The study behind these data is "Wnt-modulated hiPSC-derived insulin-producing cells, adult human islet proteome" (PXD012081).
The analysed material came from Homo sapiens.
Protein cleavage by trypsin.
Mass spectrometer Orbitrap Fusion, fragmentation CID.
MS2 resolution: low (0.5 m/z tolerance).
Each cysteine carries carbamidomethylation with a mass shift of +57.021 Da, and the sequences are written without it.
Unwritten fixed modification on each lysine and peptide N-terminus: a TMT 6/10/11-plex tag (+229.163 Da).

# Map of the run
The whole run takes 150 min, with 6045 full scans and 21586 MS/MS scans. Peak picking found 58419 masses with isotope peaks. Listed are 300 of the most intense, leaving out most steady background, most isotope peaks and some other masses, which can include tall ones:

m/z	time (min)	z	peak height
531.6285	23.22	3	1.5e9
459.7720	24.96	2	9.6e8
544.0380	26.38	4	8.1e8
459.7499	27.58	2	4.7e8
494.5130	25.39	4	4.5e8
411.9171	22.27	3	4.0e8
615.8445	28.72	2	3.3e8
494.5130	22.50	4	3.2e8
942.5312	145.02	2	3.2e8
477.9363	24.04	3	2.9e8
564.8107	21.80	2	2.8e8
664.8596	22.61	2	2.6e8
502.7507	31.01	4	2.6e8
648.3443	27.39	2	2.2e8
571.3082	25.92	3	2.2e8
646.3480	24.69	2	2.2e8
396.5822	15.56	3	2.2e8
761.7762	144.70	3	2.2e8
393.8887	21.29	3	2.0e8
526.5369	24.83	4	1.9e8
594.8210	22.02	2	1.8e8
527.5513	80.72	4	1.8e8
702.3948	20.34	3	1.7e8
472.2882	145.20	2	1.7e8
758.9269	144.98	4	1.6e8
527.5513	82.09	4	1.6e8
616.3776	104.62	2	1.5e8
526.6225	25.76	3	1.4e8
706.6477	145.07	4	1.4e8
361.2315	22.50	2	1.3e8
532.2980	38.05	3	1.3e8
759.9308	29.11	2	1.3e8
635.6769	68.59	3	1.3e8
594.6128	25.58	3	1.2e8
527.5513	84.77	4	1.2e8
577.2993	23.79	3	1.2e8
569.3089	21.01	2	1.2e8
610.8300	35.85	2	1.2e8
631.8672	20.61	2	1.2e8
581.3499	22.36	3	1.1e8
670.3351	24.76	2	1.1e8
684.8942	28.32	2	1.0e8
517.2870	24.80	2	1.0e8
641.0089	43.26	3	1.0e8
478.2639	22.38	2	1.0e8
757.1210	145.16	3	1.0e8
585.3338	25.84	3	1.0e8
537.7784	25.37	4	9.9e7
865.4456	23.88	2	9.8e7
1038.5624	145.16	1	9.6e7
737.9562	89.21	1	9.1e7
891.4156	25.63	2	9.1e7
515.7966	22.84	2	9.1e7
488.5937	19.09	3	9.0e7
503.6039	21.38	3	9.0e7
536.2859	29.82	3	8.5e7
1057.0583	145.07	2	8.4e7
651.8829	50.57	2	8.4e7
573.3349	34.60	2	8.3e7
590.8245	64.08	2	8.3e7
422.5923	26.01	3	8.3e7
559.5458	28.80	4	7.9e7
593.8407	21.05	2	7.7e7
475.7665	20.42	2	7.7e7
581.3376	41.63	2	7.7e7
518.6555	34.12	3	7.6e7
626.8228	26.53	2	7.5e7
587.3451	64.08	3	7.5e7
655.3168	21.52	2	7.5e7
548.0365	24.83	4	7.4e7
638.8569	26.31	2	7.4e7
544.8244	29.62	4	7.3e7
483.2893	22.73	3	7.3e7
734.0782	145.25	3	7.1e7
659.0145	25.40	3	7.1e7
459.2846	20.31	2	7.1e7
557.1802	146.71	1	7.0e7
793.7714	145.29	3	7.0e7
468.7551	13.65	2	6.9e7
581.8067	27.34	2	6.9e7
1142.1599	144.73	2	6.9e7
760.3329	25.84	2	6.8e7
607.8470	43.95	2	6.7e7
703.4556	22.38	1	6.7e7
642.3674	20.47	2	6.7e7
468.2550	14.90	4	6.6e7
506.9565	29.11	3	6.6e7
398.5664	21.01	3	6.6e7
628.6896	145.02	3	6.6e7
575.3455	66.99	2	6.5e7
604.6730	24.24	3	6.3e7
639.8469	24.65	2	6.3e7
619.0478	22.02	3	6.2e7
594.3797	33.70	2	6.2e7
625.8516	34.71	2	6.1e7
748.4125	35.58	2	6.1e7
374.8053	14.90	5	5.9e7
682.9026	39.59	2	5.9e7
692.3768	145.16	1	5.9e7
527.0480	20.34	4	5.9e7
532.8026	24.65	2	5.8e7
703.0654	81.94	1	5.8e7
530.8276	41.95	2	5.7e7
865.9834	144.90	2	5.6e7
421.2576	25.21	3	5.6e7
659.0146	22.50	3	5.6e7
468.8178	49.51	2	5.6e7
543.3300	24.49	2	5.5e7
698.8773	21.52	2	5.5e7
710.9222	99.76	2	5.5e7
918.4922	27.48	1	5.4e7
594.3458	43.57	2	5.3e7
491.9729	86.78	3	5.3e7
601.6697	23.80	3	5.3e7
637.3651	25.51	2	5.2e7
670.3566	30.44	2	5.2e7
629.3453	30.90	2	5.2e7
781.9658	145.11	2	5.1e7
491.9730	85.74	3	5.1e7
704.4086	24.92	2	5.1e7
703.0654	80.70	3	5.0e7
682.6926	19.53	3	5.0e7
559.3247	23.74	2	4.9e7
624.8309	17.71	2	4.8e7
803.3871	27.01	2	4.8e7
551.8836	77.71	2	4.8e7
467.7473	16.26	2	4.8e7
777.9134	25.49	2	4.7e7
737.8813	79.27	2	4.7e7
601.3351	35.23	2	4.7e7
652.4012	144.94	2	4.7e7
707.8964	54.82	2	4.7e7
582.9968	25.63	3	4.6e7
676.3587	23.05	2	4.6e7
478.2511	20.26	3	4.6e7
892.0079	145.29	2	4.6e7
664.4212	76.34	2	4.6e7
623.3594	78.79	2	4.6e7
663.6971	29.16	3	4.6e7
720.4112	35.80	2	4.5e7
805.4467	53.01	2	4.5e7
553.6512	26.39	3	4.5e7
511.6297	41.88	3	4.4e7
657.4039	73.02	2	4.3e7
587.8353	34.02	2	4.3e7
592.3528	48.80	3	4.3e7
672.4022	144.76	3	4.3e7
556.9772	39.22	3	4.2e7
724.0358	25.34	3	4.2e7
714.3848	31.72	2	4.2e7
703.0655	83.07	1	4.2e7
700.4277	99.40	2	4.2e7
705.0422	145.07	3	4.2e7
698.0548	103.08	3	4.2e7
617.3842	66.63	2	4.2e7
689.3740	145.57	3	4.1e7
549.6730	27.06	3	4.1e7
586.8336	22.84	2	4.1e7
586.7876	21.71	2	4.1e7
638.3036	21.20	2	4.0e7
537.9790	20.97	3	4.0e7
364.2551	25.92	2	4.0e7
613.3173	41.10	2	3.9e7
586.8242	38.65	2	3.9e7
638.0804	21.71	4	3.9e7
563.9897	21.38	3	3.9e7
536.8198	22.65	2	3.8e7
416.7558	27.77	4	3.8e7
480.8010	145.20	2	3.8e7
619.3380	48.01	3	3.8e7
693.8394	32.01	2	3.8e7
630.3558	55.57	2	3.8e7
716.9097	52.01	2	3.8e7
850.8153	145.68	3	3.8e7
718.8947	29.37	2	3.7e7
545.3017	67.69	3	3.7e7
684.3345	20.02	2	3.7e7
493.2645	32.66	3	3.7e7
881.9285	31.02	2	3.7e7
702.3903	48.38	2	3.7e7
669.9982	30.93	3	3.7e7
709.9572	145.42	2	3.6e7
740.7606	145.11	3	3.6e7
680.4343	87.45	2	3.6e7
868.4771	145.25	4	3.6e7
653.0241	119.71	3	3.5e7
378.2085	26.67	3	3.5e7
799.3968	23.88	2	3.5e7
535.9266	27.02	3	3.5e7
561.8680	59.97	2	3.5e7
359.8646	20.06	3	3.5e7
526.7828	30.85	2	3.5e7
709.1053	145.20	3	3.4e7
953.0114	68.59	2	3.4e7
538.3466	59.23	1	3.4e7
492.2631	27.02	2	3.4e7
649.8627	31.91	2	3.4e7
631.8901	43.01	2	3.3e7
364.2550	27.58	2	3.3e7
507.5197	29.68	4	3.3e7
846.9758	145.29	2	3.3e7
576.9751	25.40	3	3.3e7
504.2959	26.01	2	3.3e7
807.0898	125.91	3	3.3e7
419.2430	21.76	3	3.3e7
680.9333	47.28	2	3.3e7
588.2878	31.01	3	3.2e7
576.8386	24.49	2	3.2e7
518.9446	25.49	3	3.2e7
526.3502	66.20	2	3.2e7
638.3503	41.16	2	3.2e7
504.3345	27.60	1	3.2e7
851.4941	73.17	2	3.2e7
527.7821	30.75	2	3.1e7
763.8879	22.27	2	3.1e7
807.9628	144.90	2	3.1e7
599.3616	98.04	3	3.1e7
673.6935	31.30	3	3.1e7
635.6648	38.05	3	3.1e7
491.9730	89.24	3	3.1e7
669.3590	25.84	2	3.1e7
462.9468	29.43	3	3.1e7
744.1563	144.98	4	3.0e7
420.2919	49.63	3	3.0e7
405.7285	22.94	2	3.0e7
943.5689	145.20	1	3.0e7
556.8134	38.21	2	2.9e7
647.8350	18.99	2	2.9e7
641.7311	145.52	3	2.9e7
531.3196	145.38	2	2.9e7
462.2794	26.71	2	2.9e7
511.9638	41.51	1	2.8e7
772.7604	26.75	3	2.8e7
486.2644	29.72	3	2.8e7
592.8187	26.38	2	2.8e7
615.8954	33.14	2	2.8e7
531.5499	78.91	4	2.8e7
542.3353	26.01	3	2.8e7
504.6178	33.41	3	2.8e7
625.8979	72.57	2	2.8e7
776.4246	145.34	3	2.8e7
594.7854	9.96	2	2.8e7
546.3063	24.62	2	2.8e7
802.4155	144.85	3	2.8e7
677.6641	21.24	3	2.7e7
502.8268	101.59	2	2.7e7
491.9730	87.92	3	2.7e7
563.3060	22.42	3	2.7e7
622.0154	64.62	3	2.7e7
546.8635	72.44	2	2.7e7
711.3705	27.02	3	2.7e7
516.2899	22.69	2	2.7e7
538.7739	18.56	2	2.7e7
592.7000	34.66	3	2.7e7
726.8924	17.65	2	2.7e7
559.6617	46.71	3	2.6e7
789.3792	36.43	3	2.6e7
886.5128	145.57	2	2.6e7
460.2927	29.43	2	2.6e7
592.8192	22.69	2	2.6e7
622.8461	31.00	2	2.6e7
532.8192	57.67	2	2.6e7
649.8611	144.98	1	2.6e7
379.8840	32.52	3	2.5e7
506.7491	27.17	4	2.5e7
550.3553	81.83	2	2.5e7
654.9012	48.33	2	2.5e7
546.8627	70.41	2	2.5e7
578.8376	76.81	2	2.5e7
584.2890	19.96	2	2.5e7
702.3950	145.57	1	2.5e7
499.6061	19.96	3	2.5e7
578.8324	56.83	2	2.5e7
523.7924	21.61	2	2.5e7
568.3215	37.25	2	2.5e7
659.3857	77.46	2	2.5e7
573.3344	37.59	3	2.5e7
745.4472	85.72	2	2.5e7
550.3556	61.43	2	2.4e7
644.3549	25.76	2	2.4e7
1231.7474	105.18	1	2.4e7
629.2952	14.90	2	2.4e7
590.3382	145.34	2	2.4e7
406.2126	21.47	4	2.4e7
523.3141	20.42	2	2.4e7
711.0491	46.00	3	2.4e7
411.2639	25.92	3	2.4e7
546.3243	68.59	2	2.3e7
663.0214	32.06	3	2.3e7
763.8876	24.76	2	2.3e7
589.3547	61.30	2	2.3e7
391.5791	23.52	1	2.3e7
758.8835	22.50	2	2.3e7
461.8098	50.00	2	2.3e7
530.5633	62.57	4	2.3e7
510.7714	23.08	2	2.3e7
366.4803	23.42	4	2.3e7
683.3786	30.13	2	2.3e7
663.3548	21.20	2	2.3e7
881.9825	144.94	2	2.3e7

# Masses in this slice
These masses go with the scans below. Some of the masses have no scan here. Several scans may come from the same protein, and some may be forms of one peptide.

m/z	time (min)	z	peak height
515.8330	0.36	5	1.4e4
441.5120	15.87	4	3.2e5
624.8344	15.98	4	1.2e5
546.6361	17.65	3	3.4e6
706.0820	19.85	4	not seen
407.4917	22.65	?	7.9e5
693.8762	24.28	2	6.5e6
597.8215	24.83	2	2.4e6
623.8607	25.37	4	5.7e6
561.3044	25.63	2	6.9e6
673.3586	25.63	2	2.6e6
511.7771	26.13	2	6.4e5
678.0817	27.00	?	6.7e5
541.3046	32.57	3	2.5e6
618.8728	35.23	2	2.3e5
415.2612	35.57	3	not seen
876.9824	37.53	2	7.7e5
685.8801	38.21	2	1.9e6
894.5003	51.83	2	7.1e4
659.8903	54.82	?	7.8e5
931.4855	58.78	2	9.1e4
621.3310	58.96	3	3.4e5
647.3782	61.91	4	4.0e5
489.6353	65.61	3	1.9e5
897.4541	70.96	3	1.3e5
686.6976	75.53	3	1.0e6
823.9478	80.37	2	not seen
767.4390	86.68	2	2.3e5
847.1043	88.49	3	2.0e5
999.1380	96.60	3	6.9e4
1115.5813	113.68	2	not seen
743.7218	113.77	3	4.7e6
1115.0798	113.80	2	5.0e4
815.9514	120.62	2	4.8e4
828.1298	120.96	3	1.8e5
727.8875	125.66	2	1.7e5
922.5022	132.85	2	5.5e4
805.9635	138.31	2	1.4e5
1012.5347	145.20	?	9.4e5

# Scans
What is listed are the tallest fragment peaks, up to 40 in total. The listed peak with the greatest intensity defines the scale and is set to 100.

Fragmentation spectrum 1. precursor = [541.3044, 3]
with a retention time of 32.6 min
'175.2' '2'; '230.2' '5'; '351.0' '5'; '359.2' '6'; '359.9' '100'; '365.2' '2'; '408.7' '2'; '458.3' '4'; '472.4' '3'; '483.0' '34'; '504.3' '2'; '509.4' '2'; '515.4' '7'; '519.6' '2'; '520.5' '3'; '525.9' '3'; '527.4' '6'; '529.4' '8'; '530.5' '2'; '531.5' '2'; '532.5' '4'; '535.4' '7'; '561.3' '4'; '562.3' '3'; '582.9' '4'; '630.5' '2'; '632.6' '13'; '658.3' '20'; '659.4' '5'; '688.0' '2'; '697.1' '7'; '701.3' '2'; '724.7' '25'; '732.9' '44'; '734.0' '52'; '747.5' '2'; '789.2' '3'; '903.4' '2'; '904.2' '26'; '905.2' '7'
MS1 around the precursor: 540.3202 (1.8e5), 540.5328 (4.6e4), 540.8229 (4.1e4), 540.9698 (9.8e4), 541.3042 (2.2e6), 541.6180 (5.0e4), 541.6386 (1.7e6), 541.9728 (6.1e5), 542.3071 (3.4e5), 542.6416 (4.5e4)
Sequence: EVAEMDSVKR
Match confidence: secure
What each peak is: y4^2 (359.9), y6^2 (483.0), b6 (904.2), b9^2 (724.7), b4 (658.3), y9^2 (632.6), b3 (529.4), y2-17 (515.4), b6 13C (905.2), b1 (359.2), b4 13C (659.4), b2 (458.3), y2 (532.5), y8^2 (582.9), b3 13C (530.5), y1 (175.2)

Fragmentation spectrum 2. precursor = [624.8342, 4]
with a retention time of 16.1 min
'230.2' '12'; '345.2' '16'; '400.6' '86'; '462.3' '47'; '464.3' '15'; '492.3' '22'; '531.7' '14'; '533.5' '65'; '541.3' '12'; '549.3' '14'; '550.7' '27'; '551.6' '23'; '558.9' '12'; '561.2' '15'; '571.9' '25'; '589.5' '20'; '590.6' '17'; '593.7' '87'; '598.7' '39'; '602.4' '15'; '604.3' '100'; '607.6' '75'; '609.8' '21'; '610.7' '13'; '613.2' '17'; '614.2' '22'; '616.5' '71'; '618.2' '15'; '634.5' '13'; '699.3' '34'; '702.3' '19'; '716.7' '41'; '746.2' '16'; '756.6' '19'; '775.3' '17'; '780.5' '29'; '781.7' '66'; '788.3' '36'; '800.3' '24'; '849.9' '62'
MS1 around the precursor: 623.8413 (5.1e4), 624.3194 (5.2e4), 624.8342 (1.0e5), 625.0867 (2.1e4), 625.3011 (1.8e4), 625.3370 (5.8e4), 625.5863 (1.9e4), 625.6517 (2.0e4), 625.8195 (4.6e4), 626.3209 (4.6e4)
Sequence: RNPSDVSDESDKSTSGK
Match confidence: probable
What each peak is: b5^2 (400.6), y6^2 or y11^3 (533.5), y12^2 (849.9), b11^2 (716.7), y9^2 (699.3), b8^2 (550.7), y11^2 (800.3), y10^2 (756.6), y8^2 (634.5)

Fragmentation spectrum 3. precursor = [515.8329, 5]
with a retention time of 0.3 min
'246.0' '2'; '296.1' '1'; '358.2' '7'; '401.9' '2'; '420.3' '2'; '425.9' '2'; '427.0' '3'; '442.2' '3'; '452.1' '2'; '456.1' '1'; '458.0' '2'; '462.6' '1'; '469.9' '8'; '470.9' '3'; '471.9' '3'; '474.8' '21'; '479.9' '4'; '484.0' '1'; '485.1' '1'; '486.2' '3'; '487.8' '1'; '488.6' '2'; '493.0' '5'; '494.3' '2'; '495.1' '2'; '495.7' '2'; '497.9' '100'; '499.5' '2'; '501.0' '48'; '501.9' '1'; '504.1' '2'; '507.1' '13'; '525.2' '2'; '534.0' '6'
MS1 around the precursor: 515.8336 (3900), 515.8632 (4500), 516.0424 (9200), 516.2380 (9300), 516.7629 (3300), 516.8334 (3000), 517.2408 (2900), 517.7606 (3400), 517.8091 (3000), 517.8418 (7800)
Sequence: TGSCCGPTFSSLSCGGGCLQPR
Match confidence: uncertain
What each peak is: no assignments

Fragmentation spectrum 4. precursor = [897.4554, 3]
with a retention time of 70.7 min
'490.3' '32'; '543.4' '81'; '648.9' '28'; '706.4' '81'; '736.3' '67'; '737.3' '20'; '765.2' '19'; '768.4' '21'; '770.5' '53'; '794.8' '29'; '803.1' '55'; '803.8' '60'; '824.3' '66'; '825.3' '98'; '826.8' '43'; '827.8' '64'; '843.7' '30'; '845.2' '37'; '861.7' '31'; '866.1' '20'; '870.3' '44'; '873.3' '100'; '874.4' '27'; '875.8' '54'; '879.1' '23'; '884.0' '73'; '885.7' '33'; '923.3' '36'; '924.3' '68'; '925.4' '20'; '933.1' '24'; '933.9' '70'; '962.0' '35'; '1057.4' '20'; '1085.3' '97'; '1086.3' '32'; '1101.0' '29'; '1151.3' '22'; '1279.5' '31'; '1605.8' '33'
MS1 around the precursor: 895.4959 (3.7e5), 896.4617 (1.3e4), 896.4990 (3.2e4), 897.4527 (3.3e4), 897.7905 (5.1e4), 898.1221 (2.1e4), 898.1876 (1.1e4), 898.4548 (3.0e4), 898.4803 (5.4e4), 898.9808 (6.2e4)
Sequence: YLTEHPDPNNENIVGYN[Deamidated]NK
Match confidence: probable
Alternatives: YLTEHPDPNN[Deamidated]ENIVGYNNK (outside chance)
What each peak is for the leading candidate: b5 (873.3), y5 (825.3), b7 (1085.3), b7^2 (543.4), b13^2 (884.0), b14^2 (933.9), y6 (924.3), b4 (736.3), b12^2 (827.8), y12^2 (803.8), b11^2 (770.5), b15^2 (962.0), y12 (1605.8), b7 13C (1086.3), y2 (490.3), b17^2 (1101.0), y12-17^2 or y12-18^2 (794.8), b9^2 (648.9), b5 13C (874.4), y8 (1151.3), y4 (768.4), a7 (1057.4), y6 13C (925.4), b4 13C (737.3)

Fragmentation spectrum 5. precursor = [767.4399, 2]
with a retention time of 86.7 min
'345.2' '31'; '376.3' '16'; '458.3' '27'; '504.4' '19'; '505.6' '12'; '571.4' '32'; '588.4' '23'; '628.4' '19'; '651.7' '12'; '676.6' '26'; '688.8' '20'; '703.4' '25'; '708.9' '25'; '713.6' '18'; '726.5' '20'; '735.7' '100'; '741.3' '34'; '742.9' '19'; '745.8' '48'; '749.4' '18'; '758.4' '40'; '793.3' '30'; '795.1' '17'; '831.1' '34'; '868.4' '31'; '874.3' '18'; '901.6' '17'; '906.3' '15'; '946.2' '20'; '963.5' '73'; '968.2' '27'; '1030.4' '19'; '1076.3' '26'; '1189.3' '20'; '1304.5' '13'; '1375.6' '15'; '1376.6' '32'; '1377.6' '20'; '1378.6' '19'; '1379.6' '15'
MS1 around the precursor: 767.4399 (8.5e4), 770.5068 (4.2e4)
Sequence: DLLGLCEQK
Match confidence: secure
What each peak is: y6 (963.5), precursor-18^2 (758.4), b5 (741.3), b3 (571.4), b1 (345.2), y4 (793.3), b2 (458.3), y7 (1076.3), b7 (1030.4), b4 (628.4), y2 (504.4), b6 (901.6), y1 (376.3), y5 (906.3)

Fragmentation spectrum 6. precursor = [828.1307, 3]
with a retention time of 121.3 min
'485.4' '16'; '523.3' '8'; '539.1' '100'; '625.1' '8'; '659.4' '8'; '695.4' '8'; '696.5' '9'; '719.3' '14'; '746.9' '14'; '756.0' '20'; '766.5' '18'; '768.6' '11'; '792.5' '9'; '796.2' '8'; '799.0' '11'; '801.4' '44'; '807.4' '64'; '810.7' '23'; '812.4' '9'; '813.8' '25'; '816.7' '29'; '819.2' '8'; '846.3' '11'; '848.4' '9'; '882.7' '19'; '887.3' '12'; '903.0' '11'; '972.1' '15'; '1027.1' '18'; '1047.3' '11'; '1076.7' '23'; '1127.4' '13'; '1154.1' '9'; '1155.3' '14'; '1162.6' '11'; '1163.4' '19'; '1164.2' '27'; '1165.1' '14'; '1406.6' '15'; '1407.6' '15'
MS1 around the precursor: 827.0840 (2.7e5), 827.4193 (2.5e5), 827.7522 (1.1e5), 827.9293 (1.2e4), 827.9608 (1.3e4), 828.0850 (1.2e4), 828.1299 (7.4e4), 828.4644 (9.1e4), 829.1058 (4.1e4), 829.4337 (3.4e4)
Sequence: TVGATVEFTVGDKPVSNFR
Match confidence: probable
What each peak is: y7^2 (539.1), y18^2 or y7 (1076.7), b13^2 (882.7), y17^2 (1027.1), b12 (1406.6), b12 13C (1407.6), y6 (719.3), b7 (887.3), b5 (659.4), y9^2 (625.1), y4 (523.3)

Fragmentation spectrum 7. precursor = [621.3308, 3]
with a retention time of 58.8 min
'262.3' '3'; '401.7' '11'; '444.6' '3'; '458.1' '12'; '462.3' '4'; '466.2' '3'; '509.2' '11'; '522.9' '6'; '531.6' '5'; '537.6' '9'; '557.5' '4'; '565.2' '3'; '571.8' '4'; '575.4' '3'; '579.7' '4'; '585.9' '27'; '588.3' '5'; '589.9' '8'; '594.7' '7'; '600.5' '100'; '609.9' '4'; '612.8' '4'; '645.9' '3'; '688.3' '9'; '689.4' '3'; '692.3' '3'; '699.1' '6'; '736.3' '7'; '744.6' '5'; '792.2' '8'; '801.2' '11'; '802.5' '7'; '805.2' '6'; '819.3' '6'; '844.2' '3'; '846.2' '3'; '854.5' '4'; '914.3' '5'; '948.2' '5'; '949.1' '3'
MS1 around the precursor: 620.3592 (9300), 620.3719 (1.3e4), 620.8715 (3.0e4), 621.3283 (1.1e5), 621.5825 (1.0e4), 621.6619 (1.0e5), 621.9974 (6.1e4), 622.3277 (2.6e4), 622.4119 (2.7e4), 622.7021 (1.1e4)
Sequence: NCAILIENDQSISR
Match confidence: probable
What each peak is: b5 (801.2), b4 (688.3), b12-18^2 or b12-17^2 (792.2), y7 (819.3), y8 (948.2), b6 (914.3), b4 13C (689.4), y8 13C (949.1), b13^2 (844.2)

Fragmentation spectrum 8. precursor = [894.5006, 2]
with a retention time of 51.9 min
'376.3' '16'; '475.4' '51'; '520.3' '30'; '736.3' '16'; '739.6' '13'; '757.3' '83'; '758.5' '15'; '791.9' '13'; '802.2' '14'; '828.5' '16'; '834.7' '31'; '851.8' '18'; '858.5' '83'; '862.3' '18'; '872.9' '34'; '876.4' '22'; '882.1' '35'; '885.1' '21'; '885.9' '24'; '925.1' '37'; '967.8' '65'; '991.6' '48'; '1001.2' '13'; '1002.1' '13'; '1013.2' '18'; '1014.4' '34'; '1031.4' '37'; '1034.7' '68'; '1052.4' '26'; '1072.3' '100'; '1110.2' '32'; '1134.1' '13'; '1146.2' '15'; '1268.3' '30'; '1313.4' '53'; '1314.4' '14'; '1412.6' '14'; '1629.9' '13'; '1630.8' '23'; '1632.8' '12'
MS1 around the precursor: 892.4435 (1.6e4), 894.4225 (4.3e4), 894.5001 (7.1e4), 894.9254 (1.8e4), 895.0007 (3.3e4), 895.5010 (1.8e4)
Sequence: EGLLDQQQGDVK
Match confidence: secure
What each peak is: b5 (757.3), b10 (1313.4), y2 (475.4), y7 (1031.4), b7 (1013.2), y1 (376.3), y8 (1146.2), b5 13C (758.5), b10 13C (1314.4), b11 (1412.6)

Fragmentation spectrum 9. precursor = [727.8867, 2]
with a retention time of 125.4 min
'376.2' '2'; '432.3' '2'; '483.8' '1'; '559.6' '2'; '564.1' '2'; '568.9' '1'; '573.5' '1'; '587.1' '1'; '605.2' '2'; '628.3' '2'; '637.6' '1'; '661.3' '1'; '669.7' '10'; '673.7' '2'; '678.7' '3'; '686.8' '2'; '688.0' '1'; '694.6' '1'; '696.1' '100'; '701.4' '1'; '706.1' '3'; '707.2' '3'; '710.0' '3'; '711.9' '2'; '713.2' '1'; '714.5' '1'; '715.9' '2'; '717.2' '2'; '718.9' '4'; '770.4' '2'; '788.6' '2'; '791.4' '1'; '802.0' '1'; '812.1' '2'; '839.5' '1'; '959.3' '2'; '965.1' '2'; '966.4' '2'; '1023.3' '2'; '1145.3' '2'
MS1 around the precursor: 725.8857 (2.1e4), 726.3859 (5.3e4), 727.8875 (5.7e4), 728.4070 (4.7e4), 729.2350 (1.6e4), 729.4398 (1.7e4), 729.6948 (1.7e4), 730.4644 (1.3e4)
Sequence: M[Oxidation]LFSAVEWAR
Match confidence: probable
What each peak is: a4 (696.1), precursor-18^2 (718.9), b4-18 (706.1)

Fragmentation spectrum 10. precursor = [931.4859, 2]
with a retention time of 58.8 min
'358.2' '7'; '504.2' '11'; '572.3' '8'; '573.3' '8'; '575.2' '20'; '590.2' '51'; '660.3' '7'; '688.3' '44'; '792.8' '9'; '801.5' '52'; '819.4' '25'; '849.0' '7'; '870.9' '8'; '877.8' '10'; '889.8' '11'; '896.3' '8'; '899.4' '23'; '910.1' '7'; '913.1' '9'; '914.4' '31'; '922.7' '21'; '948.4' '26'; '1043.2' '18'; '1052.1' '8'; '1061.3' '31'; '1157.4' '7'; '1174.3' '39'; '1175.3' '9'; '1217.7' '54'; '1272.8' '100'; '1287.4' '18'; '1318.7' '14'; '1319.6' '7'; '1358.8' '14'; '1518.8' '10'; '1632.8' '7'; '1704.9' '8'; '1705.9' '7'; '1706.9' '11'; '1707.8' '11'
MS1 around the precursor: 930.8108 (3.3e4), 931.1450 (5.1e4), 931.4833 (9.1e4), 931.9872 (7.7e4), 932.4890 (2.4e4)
Same neutral mass as scan 7, in a different charge state and at about the same time. The peaks in common include that scan's b4, b5, b6, y7 and y8.
Sequence: NCAILIENDQSISR
Match confidence: secure
What each peak is: b9 (1272.8), b5 (801.5), y5 (590.2), b4 (688.3), y10 (1174.3), b6 (914.4), y9 (1061.3), y8 (948.4), y7 (819.4), precursor-18^2 (922.7), b3 (575.2), y11 (1287.4), y12 (1358.8), b2 (504.2), y13 (1518.8), y10 13C (1175.3), y5-17 (573.3), y5-18 (572.3), b6-18 (896.3), y3-17 (358.2), a4 (660.3)

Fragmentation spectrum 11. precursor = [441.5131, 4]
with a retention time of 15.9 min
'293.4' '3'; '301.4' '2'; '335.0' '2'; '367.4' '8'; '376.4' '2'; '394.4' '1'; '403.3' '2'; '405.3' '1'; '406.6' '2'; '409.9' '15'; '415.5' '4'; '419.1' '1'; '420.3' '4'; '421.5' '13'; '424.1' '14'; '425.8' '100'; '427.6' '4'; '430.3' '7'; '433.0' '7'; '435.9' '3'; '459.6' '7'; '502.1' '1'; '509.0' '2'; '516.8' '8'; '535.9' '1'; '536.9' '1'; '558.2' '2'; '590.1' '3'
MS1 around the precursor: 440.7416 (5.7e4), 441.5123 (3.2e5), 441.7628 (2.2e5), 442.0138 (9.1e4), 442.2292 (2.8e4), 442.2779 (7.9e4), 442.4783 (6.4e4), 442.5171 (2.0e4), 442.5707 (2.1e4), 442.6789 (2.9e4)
Sequence: AHM[Oxidation]M[Oxidation]NAIKK
Match confidence: secure
What each peak is: b5^2 or y3^2 (424.1), y5^2 (516.8), y2^2 (367.4), b2-18 (420.3), y6^2 (590.1), y1 (376.4)

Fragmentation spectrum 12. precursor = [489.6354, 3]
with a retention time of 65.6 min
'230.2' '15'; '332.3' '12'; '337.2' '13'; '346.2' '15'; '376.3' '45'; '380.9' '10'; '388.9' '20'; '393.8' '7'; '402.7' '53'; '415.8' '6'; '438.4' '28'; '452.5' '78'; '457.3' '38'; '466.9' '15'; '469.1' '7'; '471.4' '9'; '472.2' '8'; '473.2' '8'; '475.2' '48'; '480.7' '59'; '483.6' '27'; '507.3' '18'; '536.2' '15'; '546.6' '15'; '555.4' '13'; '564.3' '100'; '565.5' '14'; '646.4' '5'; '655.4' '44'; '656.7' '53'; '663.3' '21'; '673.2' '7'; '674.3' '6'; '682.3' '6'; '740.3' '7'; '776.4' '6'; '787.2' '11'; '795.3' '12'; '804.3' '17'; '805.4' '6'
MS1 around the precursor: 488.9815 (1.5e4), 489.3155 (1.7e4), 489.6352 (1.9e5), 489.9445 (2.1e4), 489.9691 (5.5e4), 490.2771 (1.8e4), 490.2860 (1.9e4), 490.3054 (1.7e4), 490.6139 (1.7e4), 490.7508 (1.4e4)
Sequence: RGFTLVGMK
Match confidence: secure
What each peak is: y3 (564.3), b6^2 (452.5), b7^2 (480.7), b5^2 (402.7), y1 (376.3), precursor-18^3 (483.6), y4 (663.3), y5^2 (388.9), y2 (507.3), b8^2 (546.6), b4^2 (346.2), y3 13C (565.5), b4-18^2 (337.2), y4^2 (332.3), b5-18^2 (393.8), y5 (776.4), y4-17 (646.4)

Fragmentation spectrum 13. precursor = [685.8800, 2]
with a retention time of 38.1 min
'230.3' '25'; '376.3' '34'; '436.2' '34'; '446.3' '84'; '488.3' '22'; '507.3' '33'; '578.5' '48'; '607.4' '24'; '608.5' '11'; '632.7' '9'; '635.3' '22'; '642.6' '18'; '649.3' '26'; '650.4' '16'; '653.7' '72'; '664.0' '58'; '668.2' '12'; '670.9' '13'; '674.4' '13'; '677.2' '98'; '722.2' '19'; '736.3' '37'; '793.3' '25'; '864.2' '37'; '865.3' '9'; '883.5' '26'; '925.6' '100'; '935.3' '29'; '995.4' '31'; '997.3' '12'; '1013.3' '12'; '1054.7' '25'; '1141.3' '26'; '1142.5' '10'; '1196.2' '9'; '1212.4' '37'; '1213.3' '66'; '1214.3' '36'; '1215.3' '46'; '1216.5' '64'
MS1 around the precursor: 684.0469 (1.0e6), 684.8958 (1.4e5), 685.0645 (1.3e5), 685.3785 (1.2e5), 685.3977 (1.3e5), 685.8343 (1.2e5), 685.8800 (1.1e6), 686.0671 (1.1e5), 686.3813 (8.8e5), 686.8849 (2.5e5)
Sequence: SGNFSAAMK
Match confidence: secure
What each peak is: precursor-18^2 (677.2), y3 (578.5), y5 (736.3), b7 (864.2), y1 (376.3), y2 (507.3), b8 (995.4), y6 (883.5), y4 (649.3), b6 (793.3), y8 (1054.7), a4 (607.4), b3 (488.3), b4 (635.3), b5 (722.2), y7 (997.3), b7 13C (865.3)

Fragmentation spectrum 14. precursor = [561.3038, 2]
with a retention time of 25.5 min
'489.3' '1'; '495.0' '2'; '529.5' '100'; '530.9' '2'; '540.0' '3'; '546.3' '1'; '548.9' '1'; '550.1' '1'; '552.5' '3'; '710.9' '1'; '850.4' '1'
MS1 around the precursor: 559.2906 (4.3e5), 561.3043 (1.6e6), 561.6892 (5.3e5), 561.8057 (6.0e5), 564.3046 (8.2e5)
Sequence: GMVM[Oxidation]VSPR
Match confidence: uncertain
Alternatives: GM[Oxidation]VMVSPR (outside chance)
What each peak is for the leading candidate: precursor-18^2 (552.5)

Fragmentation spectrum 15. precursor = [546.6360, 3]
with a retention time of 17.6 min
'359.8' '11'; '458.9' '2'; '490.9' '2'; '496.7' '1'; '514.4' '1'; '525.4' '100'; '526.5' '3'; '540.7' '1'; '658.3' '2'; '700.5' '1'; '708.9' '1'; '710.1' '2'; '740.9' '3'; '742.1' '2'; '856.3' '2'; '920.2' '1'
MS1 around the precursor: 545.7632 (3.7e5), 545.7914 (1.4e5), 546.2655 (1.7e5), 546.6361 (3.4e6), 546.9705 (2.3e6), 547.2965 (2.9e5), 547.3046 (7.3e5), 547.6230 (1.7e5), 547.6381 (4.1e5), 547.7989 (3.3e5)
Against scan 1, this peptide measures about 15.99 Da heavier. Shared peaks include that scan's b4 and y4^2. Shifted by that mass, divided by the ion's charge: scan 1's y6^2 to 490.9.
Sequence: EVAEM[Oxidation]DSVKR
Match confidence: uncertain
What each peak is: y4^2 (359.8), y6^2 (490.9), b4 (658.3)

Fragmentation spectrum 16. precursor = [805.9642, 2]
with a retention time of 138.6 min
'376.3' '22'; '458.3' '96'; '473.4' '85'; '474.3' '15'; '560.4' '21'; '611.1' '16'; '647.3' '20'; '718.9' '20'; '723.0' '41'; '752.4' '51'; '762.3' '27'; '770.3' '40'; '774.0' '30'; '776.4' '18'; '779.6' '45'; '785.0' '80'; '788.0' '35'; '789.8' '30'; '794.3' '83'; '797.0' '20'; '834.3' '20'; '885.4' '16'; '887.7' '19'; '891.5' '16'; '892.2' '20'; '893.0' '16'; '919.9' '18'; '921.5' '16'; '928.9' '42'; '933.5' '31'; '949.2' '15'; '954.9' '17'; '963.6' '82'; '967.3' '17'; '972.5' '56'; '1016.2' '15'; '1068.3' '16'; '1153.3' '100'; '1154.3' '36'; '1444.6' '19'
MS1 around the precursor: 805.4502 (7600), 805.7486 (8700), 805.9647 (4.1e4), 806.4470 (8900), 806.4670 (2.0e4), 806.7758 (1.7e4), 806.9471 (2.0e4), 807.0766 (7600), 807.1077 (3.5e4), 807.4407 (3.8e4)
Sequence: unknown

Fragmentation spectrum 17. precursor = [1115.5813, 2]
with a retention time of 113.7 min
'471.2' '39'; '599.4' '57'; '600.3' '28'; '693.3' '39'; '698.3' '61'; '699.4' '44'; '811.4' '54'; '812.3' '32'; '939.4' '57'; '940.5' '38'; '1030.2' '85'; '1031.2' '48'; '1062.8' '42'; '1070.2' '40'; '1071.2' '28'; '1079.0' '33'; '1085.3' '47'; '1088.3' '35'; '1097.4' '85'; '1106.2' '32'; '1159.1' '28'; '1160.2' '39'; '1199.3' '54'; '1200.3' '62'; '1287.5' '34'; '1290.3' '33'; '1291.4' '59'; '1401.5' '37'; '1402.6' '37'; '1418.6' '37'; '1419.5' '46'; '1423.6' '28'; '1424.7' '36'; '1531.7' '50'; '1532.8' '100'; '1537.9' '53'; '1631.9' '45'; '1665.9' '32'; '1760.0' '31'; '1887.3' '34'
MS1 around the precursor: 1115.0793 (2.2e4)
Sequence: LQQVLQMESHIQSTSDR isolated at M+1
Match confidence: uncertain
Alternatives: LQQVLQ[Deamidated]MESHIQSTSDR (uncertain); LQQ[Deamidated]VLQMESHIQSTSDR (outside chance)
What each peak is for the leading candidate: y9 (1030.2), b4 (698.3), b6 (939.4), b3 (599.4), b5 (811.4), y13 (1531.7), y9 13C (1031.2), b2 (471.2), y6 (693.3), b6 13C (940.5), y12 (1418.6), y11 (1290.3), precursor-18^2 (1106.2), b5 13C (812.3), y10 (1159.1), b3 13C (600.3), b10 (1423.6)

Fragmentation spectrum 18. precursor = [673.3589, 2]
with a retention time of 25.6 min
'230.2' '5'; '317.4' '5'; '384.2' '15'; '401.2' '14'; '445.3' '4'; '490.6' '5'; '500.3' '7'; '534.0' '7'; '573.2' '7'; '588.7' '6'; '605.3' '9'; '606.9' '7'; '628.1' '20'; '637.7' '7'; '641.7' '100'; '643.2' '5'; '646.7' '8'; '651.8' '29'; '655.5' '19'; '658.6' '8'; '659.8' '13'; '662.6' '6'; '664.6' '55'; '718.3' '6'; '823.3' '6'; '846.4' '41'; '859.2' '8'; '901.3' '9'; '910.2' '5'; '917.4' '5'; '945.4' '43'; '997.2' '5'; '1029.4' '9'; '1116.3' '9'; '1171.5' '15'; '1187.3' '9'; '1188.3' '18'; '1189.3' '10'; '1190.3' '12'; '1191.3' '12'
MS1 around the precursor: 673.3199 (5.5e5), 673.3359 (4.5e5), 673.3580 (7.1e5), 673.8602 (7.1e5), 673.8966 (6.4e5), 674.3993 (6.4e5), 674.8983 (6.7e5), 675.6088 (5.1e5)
Sequence: SQCLQVPER
Match confidence: secure
What each peak is: precursor-18^2 (664.6), b6 (945.4), b5 (846.4), y5 (628.1), b8 (1171.5), y3-17 (384.2), y3 (401.2), y8 (1029.4), y7 (901.3), b3 (605.3), y4 (500.3), b4 (718.3), a6 (917.4), b2 (445.3)

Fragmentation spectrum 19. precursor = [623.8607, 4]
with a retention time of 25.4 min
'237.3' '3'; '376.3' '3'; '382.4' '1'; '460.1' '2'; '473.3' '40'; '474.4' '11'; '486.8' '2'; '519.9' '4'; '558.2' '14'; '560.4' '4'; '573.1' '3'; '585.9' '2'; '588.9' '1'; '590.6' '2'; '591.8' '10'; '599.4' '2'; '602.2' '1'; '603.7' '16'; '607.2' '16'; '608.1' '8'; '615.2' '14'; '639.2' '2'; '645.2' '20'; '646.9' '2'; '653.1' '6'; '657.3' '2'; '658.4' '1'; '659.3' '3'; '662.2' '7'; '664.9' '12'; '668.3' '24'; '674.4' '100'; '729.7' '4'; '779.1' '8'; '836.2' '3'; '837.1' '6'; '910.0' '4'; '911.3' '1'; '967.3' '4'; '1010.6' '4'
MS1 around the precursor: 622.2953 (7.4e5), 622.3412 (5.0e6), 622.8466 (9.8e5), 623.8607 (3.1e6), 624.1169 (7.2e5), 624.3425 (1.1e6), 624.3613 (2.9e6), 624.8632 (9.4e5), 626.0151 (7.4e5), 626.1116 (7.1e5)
Sequence: KKAEPSEVDM[Oxidation]NSPK
Match confidence: secure
What each peak is: y4 (674.4), y2 (473.3), b12-18^3 (668.3), b11^3 (645.2), b10^3 (607.2), b9^3 (558.2), b6^2 (664.9), y2 13C (474.4), b8^2 (779.1), y3 (560.4), b11^2 (967.3), b7^2 (729.7), b10^2 (910.0), b12^2 (1010.6), y2^2 (237.3), b4^2 (573.1), y1 (376.3)

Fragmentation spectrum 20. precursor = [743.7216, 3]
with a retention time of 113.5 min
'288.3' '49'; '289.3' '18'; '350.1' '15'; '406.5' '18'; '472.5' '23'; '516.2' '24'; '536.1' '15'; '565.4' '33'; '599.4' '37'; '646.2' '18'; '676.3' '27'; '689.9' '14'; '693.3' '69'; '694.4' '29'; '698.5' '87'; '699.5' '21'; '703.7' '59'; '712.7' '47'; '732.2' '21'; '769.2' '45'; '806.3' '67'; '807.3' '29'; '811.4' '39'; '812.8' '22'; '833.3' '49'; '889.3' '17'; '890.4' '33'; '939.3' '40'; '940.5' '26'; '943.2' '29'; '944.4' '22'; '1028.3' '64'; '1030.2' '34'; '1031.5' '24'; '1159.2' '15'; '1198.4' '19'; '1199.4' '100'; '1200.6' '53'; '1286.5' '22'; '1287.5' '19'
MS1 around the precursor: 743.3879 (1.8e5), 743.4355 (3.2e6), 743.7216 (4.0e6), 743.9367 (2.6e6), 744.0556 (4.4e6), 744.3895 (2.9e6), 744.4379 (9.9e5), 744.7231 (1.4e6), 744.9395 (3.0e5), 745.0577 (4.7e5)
Sequence: LQQVLQMESHIQSTSDR
Match confidence: secure
What each peak is: b8 (1199.4), b4 (698.5), y6 (693.3), y7 (806.3), b16^2 (1028.3), b12^2 (833.3), b10^2 (712.7), b11^2 (769.2), b6 (939.3), b5 (811.4), b3 (599.4), y9 (1030.2), y5 (565.4), y6 13C (694.4), y8 (943.2), y7 13C (807.3), y6-17 (676.3), b6 13C (940.5), y9^2 (516.2), y8^2 (472.5), b9 (1286.5), y8 13C (944.4), b4 13C (699.5), b9 13C (1287.5), y11^2 (646.2), y10 (1159.2)

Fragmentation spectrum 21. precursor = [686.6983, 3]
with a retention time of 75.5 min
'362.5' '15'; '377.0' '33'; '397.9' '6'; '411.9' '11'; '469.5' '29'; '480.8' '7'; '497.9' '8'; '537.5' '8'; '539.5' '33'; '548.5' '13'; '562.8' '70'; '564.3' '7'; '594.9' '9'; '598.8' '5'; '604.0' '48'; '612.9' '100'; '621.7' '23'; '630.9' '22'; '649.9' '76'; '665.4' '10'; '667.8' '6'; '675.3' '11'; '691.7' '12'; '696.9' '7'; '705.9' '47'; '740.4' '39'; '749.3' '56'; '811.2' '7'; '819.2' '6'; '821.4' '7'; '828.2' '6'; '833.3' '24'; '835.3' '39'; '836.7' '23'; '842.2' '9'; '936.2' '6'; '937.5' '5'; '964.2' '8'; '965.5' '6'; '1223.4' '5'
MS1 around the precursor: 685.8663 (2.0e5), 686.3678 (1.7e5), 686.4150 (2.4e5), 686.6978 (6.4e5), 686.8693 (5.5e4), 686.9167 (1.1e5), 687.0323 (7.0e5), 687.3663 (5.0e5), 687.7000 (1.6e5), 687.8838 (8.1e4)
Sequence: LHN[Deamidated]QVNGTEWSWK
Match confidence: uncertain
Alternatives: LHNQVN[Deamidated]GTEWSWK (uncertain); LHNQ[Deamidated]VNGTEWSWK (outside chance)
What each peak is for the leading candidate: b11^2 (749.3), y4 (835.3), b12-17^2 or b12-18^2 (833.3), b4^2 (362.5), b5^2 (411.9), b12^2 (842.2), y5 (964.2), b6 (936.2), b9 (1223.4)

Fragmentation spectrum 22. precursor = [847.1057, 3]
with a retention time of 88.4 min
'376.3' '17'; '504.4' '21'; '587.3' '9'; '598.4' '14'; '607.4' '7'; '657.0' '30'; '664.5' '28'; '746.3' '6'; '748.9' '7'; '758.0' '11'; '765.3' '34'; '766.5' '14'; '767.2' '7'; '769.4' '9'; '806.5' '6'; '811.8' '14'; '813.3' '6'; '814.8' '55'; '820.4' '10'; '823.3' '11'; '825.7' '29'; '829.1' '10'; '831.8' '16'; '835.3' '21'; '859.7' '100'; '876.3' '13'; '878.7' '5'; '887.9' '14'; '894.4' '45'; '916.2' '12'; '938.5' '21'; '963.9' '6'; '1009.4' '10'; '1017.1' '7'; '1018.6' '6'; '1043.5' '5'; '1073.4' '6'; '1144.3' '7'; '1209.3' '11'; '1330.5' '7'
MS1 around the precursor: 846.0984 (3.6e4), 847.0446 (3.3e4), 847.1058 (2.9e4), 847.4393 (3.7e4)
Sequence: VQSDSLPSTSVDSLETCQK
Match confidence: secure
What each peak is: b6 (859.7), b14-18^2 (814.8), y5 (894.4), y4 (765.3), b11-18^2 (657.0), y3 (664.5), y2 or y6^2 (504.4), b16^2 or b7-18 (938.5), y1 (376.3), y4 13C (766.5), b15^2 (887.9), b14^2 (823.3), b13-18^2 (758.0), b17-18^2 (1009.4), b10-18^2 (607.4), b11 (1330.5), y11^2 (748.9), b13^2 (767.2), b5 (746.3), b18-18^2 (1073.4), b17^2 (1018.6), b8 (1043.5)

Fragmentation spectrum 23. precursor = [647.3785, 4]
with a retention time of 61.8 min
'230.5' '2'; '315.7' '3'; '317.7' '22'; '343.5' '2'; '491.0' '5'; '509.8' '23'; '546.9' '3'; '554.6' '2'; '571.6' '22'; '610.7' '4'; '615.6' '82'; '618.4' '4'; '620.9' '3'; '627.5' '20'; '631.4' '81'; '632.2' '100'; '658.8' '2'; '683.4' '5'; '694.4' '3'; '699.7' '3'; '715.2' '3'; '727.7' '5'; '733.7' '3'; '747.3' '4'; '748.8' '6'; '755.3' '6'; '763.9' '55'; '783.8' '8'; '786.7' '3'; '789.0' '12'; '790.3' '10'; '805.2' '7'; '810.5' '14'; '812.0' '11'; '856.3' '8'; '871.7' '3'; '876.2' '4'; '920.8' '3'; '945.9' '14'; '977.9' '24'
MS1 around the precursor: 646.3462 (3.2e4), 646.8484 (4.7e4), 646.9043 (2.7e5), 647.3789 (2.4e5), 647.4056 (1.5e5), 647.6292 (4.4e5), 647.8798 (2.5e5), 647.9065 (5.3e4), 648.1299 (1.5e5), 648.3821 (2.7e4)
Sequence: IM[Oxidation]QEEGQPLKLPDTKR
Match confidence: secure
What each peak is: y9^2 (763.9), b13^2 (977.9), y9^3 (509.8), y3^2 (317.7), b9-18^2 (627.5), y11^2 (856.3), b4 (747.3), b3 (618.4), b11^2 (871.7), y8^2 (715.2)

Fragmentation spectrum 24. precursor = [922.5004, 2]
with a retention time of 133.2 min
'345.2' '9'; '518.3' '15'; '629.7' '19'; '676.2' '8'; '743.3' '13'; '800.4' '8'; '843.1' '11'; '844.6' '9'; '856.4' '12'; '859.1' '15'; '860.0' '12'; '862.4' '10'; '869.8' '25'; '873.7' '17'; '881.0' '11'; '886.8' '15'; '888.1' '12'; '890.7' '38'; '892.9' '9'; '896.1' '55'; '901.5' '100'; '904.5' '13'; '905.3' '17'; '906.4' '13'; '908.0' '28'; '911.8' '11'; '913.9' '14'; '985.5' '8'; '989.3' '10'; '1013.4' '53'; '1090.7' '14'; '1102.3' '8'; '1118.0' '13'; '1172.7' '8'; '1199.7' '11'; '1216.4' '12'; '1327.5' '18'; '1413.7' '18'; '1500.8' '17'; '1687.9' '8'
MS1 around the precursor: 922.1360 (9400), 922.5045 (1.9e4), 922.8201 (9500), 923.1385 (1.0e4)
Sequence: DSPTILQQVDETLR
Match confidence: probable
What each peak is: y4 (518.3), b5 (743.3), b6 (856.4), b1 (345.2)

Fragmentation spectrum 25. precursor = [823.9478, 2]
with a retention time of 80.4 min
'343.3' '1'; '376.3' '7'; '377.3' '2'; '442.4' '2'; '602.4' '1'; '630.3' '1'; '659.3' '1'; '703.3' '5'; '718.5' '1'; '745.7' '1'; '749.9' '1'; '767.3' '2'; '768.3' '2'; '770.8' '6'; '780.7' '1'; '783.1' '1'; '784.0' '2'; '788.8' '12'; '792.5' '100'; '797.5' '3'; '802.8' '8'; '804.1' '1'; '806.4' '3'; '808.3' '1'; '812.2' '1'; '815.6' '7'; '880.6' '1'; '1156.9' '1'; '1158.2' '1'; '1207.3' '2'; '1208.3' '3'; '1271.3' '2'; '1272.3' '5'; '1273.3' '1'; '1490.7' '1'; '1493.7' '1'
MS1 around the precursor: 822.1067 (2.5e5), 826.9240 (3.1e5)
Sequence: FM[Oxidation]QEVYLDK
Match confidence: probable
What each peak is: y1 (376.3)

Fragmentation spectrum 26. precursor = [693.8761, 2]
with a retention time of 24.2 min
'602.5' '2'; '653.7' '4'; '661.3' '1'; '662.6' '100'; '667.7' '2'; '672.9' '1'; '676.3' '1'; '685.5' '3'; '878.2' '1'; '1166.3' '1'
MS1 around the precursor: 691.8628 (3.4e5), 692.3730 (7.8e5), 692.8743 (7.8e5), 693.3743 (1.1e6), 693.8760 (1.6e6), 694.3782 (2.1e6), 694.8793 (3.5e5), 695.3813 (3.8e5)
Sequence: SGNFSAAM[Oxidation]K
Match confidence: uncertain
What each peak is: no assignments

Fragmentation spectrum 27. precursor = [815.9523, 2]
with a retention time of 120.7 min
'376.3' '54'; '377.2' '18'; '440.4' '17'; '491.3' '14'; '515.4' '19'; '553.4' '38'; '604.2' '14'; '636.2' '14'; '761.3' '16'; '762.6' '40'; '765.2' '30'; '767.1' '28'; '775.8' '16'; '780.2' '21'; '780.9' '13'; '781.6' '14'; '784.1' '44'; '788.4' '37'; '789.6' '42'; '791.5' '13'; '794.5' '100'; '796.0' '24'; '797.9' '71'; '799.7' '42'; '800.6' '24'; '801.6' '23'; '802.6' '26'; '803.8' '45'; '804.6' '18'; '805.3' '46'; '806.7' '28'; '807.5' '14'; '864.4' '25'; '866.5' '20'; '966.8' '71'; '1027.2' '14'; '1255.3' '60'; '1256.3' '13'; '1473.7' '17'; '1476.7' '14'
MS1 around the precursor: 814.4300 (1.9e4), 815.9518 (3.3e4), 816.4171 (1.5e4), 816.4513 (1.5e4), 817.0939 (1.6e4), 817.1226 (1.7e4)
Sequence: FMQEVYLDK
Match confidence: secure
What each peak is: y1 (376.3), y7-18^2 (553.4), b4 (765.2), precursor-18^2 (806.7), y4 (767.1), b5 (864.4), y5 (866.5), y2 (491.3), y3 (604.2), b3 (636.2), b6 (1027.2)

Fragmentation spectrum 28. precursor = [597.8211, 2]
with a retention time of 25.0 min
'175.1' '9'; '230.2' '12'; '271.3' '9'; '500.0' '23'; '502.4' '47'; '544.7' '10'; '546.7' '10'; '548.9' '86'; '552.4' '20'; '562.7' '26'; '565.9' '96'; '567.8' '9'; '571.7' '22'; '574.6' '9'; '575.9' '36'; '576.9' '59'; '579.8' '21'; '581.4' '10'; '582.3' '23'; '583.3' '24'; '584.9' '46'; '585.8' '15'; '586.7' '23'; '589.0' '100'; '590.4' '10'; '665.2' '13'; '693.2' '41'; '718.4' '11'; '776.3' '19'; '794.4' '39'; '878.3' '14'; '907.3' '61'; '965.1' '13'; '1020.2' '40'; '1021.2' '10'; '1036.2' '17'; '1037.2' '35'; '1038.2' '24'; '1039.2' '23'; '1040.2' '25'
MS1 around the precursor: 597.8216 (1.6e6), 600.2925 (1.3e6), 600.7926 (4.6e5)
Sequence: SCSETLLR
Match confidence: secure
What each peak is: precursor-18^2 (589.0), b6 (907.3), y4 (502.4), b4 (693.2), b5 (794.4), b5-18 (776.3), y7 (878.3), a4 (665.2), y6 (718.4), y1 (175.1)

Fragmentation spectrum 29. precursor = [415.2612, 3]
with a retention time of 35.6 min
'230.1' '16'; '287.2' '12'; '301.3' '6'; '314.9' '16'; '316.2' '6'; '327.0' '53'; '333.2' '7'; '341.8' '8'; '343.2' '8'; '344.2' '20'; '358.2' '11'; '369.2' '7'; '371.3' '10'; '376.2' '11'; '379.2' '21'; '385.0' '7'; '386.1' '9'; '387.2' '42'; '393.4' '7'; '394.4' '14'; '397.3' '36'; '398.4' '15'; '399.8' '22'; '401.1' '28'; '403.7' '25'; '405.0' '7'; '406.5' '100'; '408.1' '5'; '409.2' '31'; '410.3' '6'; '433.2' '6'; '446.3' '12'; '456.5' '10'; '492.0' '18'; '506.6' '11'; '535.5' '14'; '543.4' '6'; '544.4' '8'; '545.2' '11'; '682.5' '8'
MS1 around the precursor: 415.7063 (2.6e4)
Sequence: RLEAVLASR
Match confidence: secure
What each peak is: precursor-18^3 (409.2), b5^2 (399.8), b7^2 (492.0), b3^2 or y3-18 (314.9), b8^2 (535.5), y4 (446.3), y5 (545.2), a1 (358.2), b6^2 (456.5), b1 (386.1), y3 (333.2)

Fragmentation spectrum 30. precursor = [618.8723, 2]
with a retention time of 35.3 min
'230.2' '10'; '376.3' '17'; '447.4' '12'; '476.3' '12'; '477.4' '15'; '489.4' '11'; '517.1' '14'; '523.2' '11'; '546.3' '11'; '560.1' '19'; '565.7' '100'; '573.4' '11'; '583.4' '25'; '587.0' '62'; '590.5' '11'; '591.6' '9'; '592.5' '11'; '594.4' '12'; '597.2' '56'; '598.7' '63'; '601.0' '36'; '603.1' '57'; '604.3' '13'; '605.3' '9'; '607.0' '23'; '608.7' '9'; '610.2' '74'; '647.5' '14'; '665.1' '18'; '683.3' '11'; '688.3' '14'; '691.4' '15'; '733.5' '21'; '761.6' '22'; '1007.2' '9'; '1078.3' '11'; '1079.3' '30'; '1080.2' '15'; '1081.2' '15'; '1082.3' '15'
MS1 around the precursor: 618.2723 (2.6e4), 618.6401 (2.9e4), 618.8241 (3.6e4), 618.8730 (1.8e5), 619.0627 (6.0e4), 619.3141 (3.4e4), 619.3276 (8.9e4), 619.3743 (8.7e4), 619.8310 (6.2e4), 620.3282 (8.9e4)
Sequence: GCVTITK
Match confidence: favoured
What each peak is: precursor-18^2 (610.2), y1 (376.3), y2 (477.4), y4 (691.4), b4 (647.5), b2 (447.4), y3 (590.5), b3 (546.3), y3-17 (573.4)

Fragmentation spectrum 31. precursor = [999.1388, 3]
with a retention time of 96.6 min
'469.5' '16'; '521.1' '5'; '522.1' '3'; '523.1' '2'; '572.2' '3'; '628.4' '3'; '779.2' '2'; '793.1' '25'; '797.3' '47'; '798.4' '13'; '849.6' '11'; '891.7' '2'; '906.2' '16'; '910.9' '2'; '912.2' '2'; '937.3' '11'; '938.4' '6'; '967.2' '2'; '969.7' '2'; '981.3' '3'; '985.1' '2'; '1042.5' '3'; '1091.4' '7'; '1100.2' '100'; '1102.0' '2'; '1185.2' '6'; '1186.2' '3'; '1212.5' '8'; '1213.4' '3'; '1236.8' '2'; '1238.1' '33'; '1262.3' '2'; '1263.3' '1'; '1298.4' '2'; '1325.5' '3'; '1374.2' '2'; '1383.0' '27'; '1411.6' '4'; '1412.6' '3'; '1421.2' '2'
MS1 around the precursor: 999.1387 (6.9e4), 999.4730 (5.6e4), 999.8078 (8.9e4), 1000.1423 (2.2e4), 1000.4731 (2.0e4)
Sequence: NRQPPDSGPMCDLLWSDPQPQN[Deamidated]GR
Match confidence: probable
What each peak is: b17^2 (1100.2), y7 (797.3), b22^2 (1383.0), b12^2 (793.1), b14^2 (906.2), b6^2 (469.5), y7 13C (798.4), b13^2 (849.6), b6 (937.3), b19^2 (1212.5), b6 13C (938.4), y12 (1411.6), y12 13C (1412.6), y5 (572.2), y9-18 (981.3), b16^2 (1042.5), b3 (628.4)

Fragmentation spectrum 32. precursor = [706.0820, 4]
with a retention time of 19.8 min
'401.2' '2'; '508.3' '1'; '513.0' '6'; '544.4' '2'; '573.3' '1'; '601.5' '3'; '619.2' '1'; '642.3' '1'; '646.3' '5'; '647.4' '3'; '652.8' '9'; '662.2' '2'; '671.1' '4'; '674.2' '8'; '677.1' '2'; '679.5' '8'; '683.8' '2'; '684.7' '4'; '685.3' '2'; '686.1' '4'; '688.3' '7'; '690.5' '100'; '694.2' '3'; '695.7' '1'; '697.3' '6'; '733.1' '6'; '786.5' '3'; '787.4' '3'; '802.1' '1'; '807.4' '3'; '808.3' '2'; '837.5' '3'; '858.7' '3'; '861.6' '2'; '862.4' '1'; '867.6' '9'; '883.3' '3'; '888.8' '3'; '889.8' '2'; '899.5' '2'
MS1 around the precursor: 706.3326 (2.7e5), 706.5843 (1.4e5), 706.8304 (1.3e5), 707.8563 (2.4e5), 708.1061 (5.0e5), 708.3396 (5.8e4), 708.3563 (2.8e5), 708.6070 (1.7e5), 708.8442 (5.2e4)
Sequence: GDGDSGRSQ[Deamidated]REGQGEGETQEAAAAAR isolated at M+1
Match confidence: outside chance
Alternatives: GDGDSGRSQREGQGEGETQEAAAAAR isolated at M+2 (outside chance); GDGDSGRSQREGQ[Deamidated]GEGETQEAAAAAR isolated at M+1 (outside chance)
What each peak is for the leading candidate: a6 (690.5), b11-18^2 (679.5), b11^2 (688.3)

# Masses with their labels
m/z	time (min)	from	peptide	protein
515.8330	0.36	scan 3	TGSCCGPTFSSLSCGGGCLQPR (uncertain)	-
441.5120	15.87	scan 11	AHM[Oxidation]M[Oxidation]NAIKK	EBNA1BP2
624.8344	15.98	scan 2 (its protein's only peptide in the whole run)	RNPSDVSDESDKSTSGK	NAV2 (rests on one peptide)
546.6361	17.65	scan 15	EVAEM[Oxidation]DSVKR (uncertain)	EPPK1, if the peptide is right
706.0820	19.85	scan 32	GDGDSGRSQ[Deamidated]REGQGEGETQEAAAAAR isolated at M+1 (only a guess)	EPPK1, if the peptide is right
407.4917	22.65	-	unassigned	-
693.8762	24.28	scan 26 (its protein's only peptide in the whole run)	SGNFSAAM[Oxidation]K (uncertain)	SON, if the peptide is right (rests on one peptide)
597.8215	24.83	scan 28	SCSETLLR	RRP12
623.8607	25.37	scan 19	KKAEPSEVDM[Oxidation]NSPK	DDX21
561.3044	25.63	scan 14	GMVM[Oxidation]VSPR (only a guess)	GTPBP1, if the peptide is right
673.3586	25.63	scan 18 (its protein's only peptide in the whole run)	SQCLQVPER	PDCD2L (rests on one peptide)
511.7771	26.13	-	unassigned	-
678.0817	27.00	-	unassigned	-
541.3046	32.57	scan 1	EVAEMDSVKR	EPPK1
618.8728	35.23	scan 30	GCVTITK (uncertain)	SENP7, if the peptide is right
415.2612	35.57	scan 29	RLEAVLASR	NOC4L
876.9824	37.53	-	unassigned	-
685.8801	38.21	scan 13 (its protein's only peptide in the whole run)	SGNFSAAMK	SON (rests on one peptide)
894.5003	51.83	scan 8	EGLLDQQQGDVK	URB2
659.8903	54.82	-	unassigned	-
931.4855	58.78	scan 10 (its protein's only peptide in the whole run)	NCAILIENDQSISR	NBN (rests on one peptide)
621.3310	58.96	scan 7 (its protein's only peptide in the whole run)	NCAILIENDQSISR	NBN (rests on one peptide)
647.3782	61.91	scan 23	IM[Oxidation]QEEGQPLKLPDTKR	CCDC47
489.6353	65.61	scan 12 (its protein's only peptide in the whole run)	RGFTLVGMK	NME4 (rests on one peptide)
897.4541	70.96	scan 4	YLTEHPDPNNENIVGYN[Deamidated]NK (site uncertain)	PRPF8
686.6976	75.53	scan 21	LHN[Deamidated]QVNGTEWSWK (site uncertain)	XPO1
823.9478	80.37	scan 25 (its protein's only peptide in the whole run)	FM[Oxidation]QEVYLDK	GNL3L (rests on one peptide)
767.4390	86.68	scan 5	DLLGLCEQK	XPO1
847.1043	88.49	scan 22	VQSDSLPSTSVDSLETCQK	SENP7
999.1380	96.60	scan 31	NRQPPDSGPMCDLLWSDPQPQN[Deamidated]GR	PPP5C
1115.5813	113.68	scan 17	LQQVLQMESHIQSTSDR isolated at M+1 (uncertain)	KPNB1
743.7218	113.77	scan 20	LQQVLQMESHIQSTSDR	KPNB1
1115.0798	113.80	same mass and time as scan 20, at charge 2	LQQVLQMESHIQSTSDR	KPNB1
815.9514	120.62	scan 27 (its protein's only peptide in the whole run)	FMQEVYLDK	GNL3L (rests on one peptide)
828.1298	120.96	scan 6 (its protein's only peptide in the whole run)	TVGATVEFTVGDKPVSNFR	UNC119B (rests on one peptide)
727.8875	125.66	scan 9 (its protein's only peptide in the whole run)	M[Oxidation]LFSAVEWAR	NR2F2 (rests on one peptide)
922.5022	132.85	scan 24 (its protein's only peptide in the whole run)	DSPTILQQVDETLR	OSCP1 (rests on one peptide)
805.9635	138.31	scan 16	unassigned	-
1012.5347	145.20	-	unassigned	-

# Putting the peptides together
- Scans 5 and 21: 2 peptides of Exportin-1 (XPO1, O14980). These scans cover residues 480-492 and 523-531 of its 1071 residues.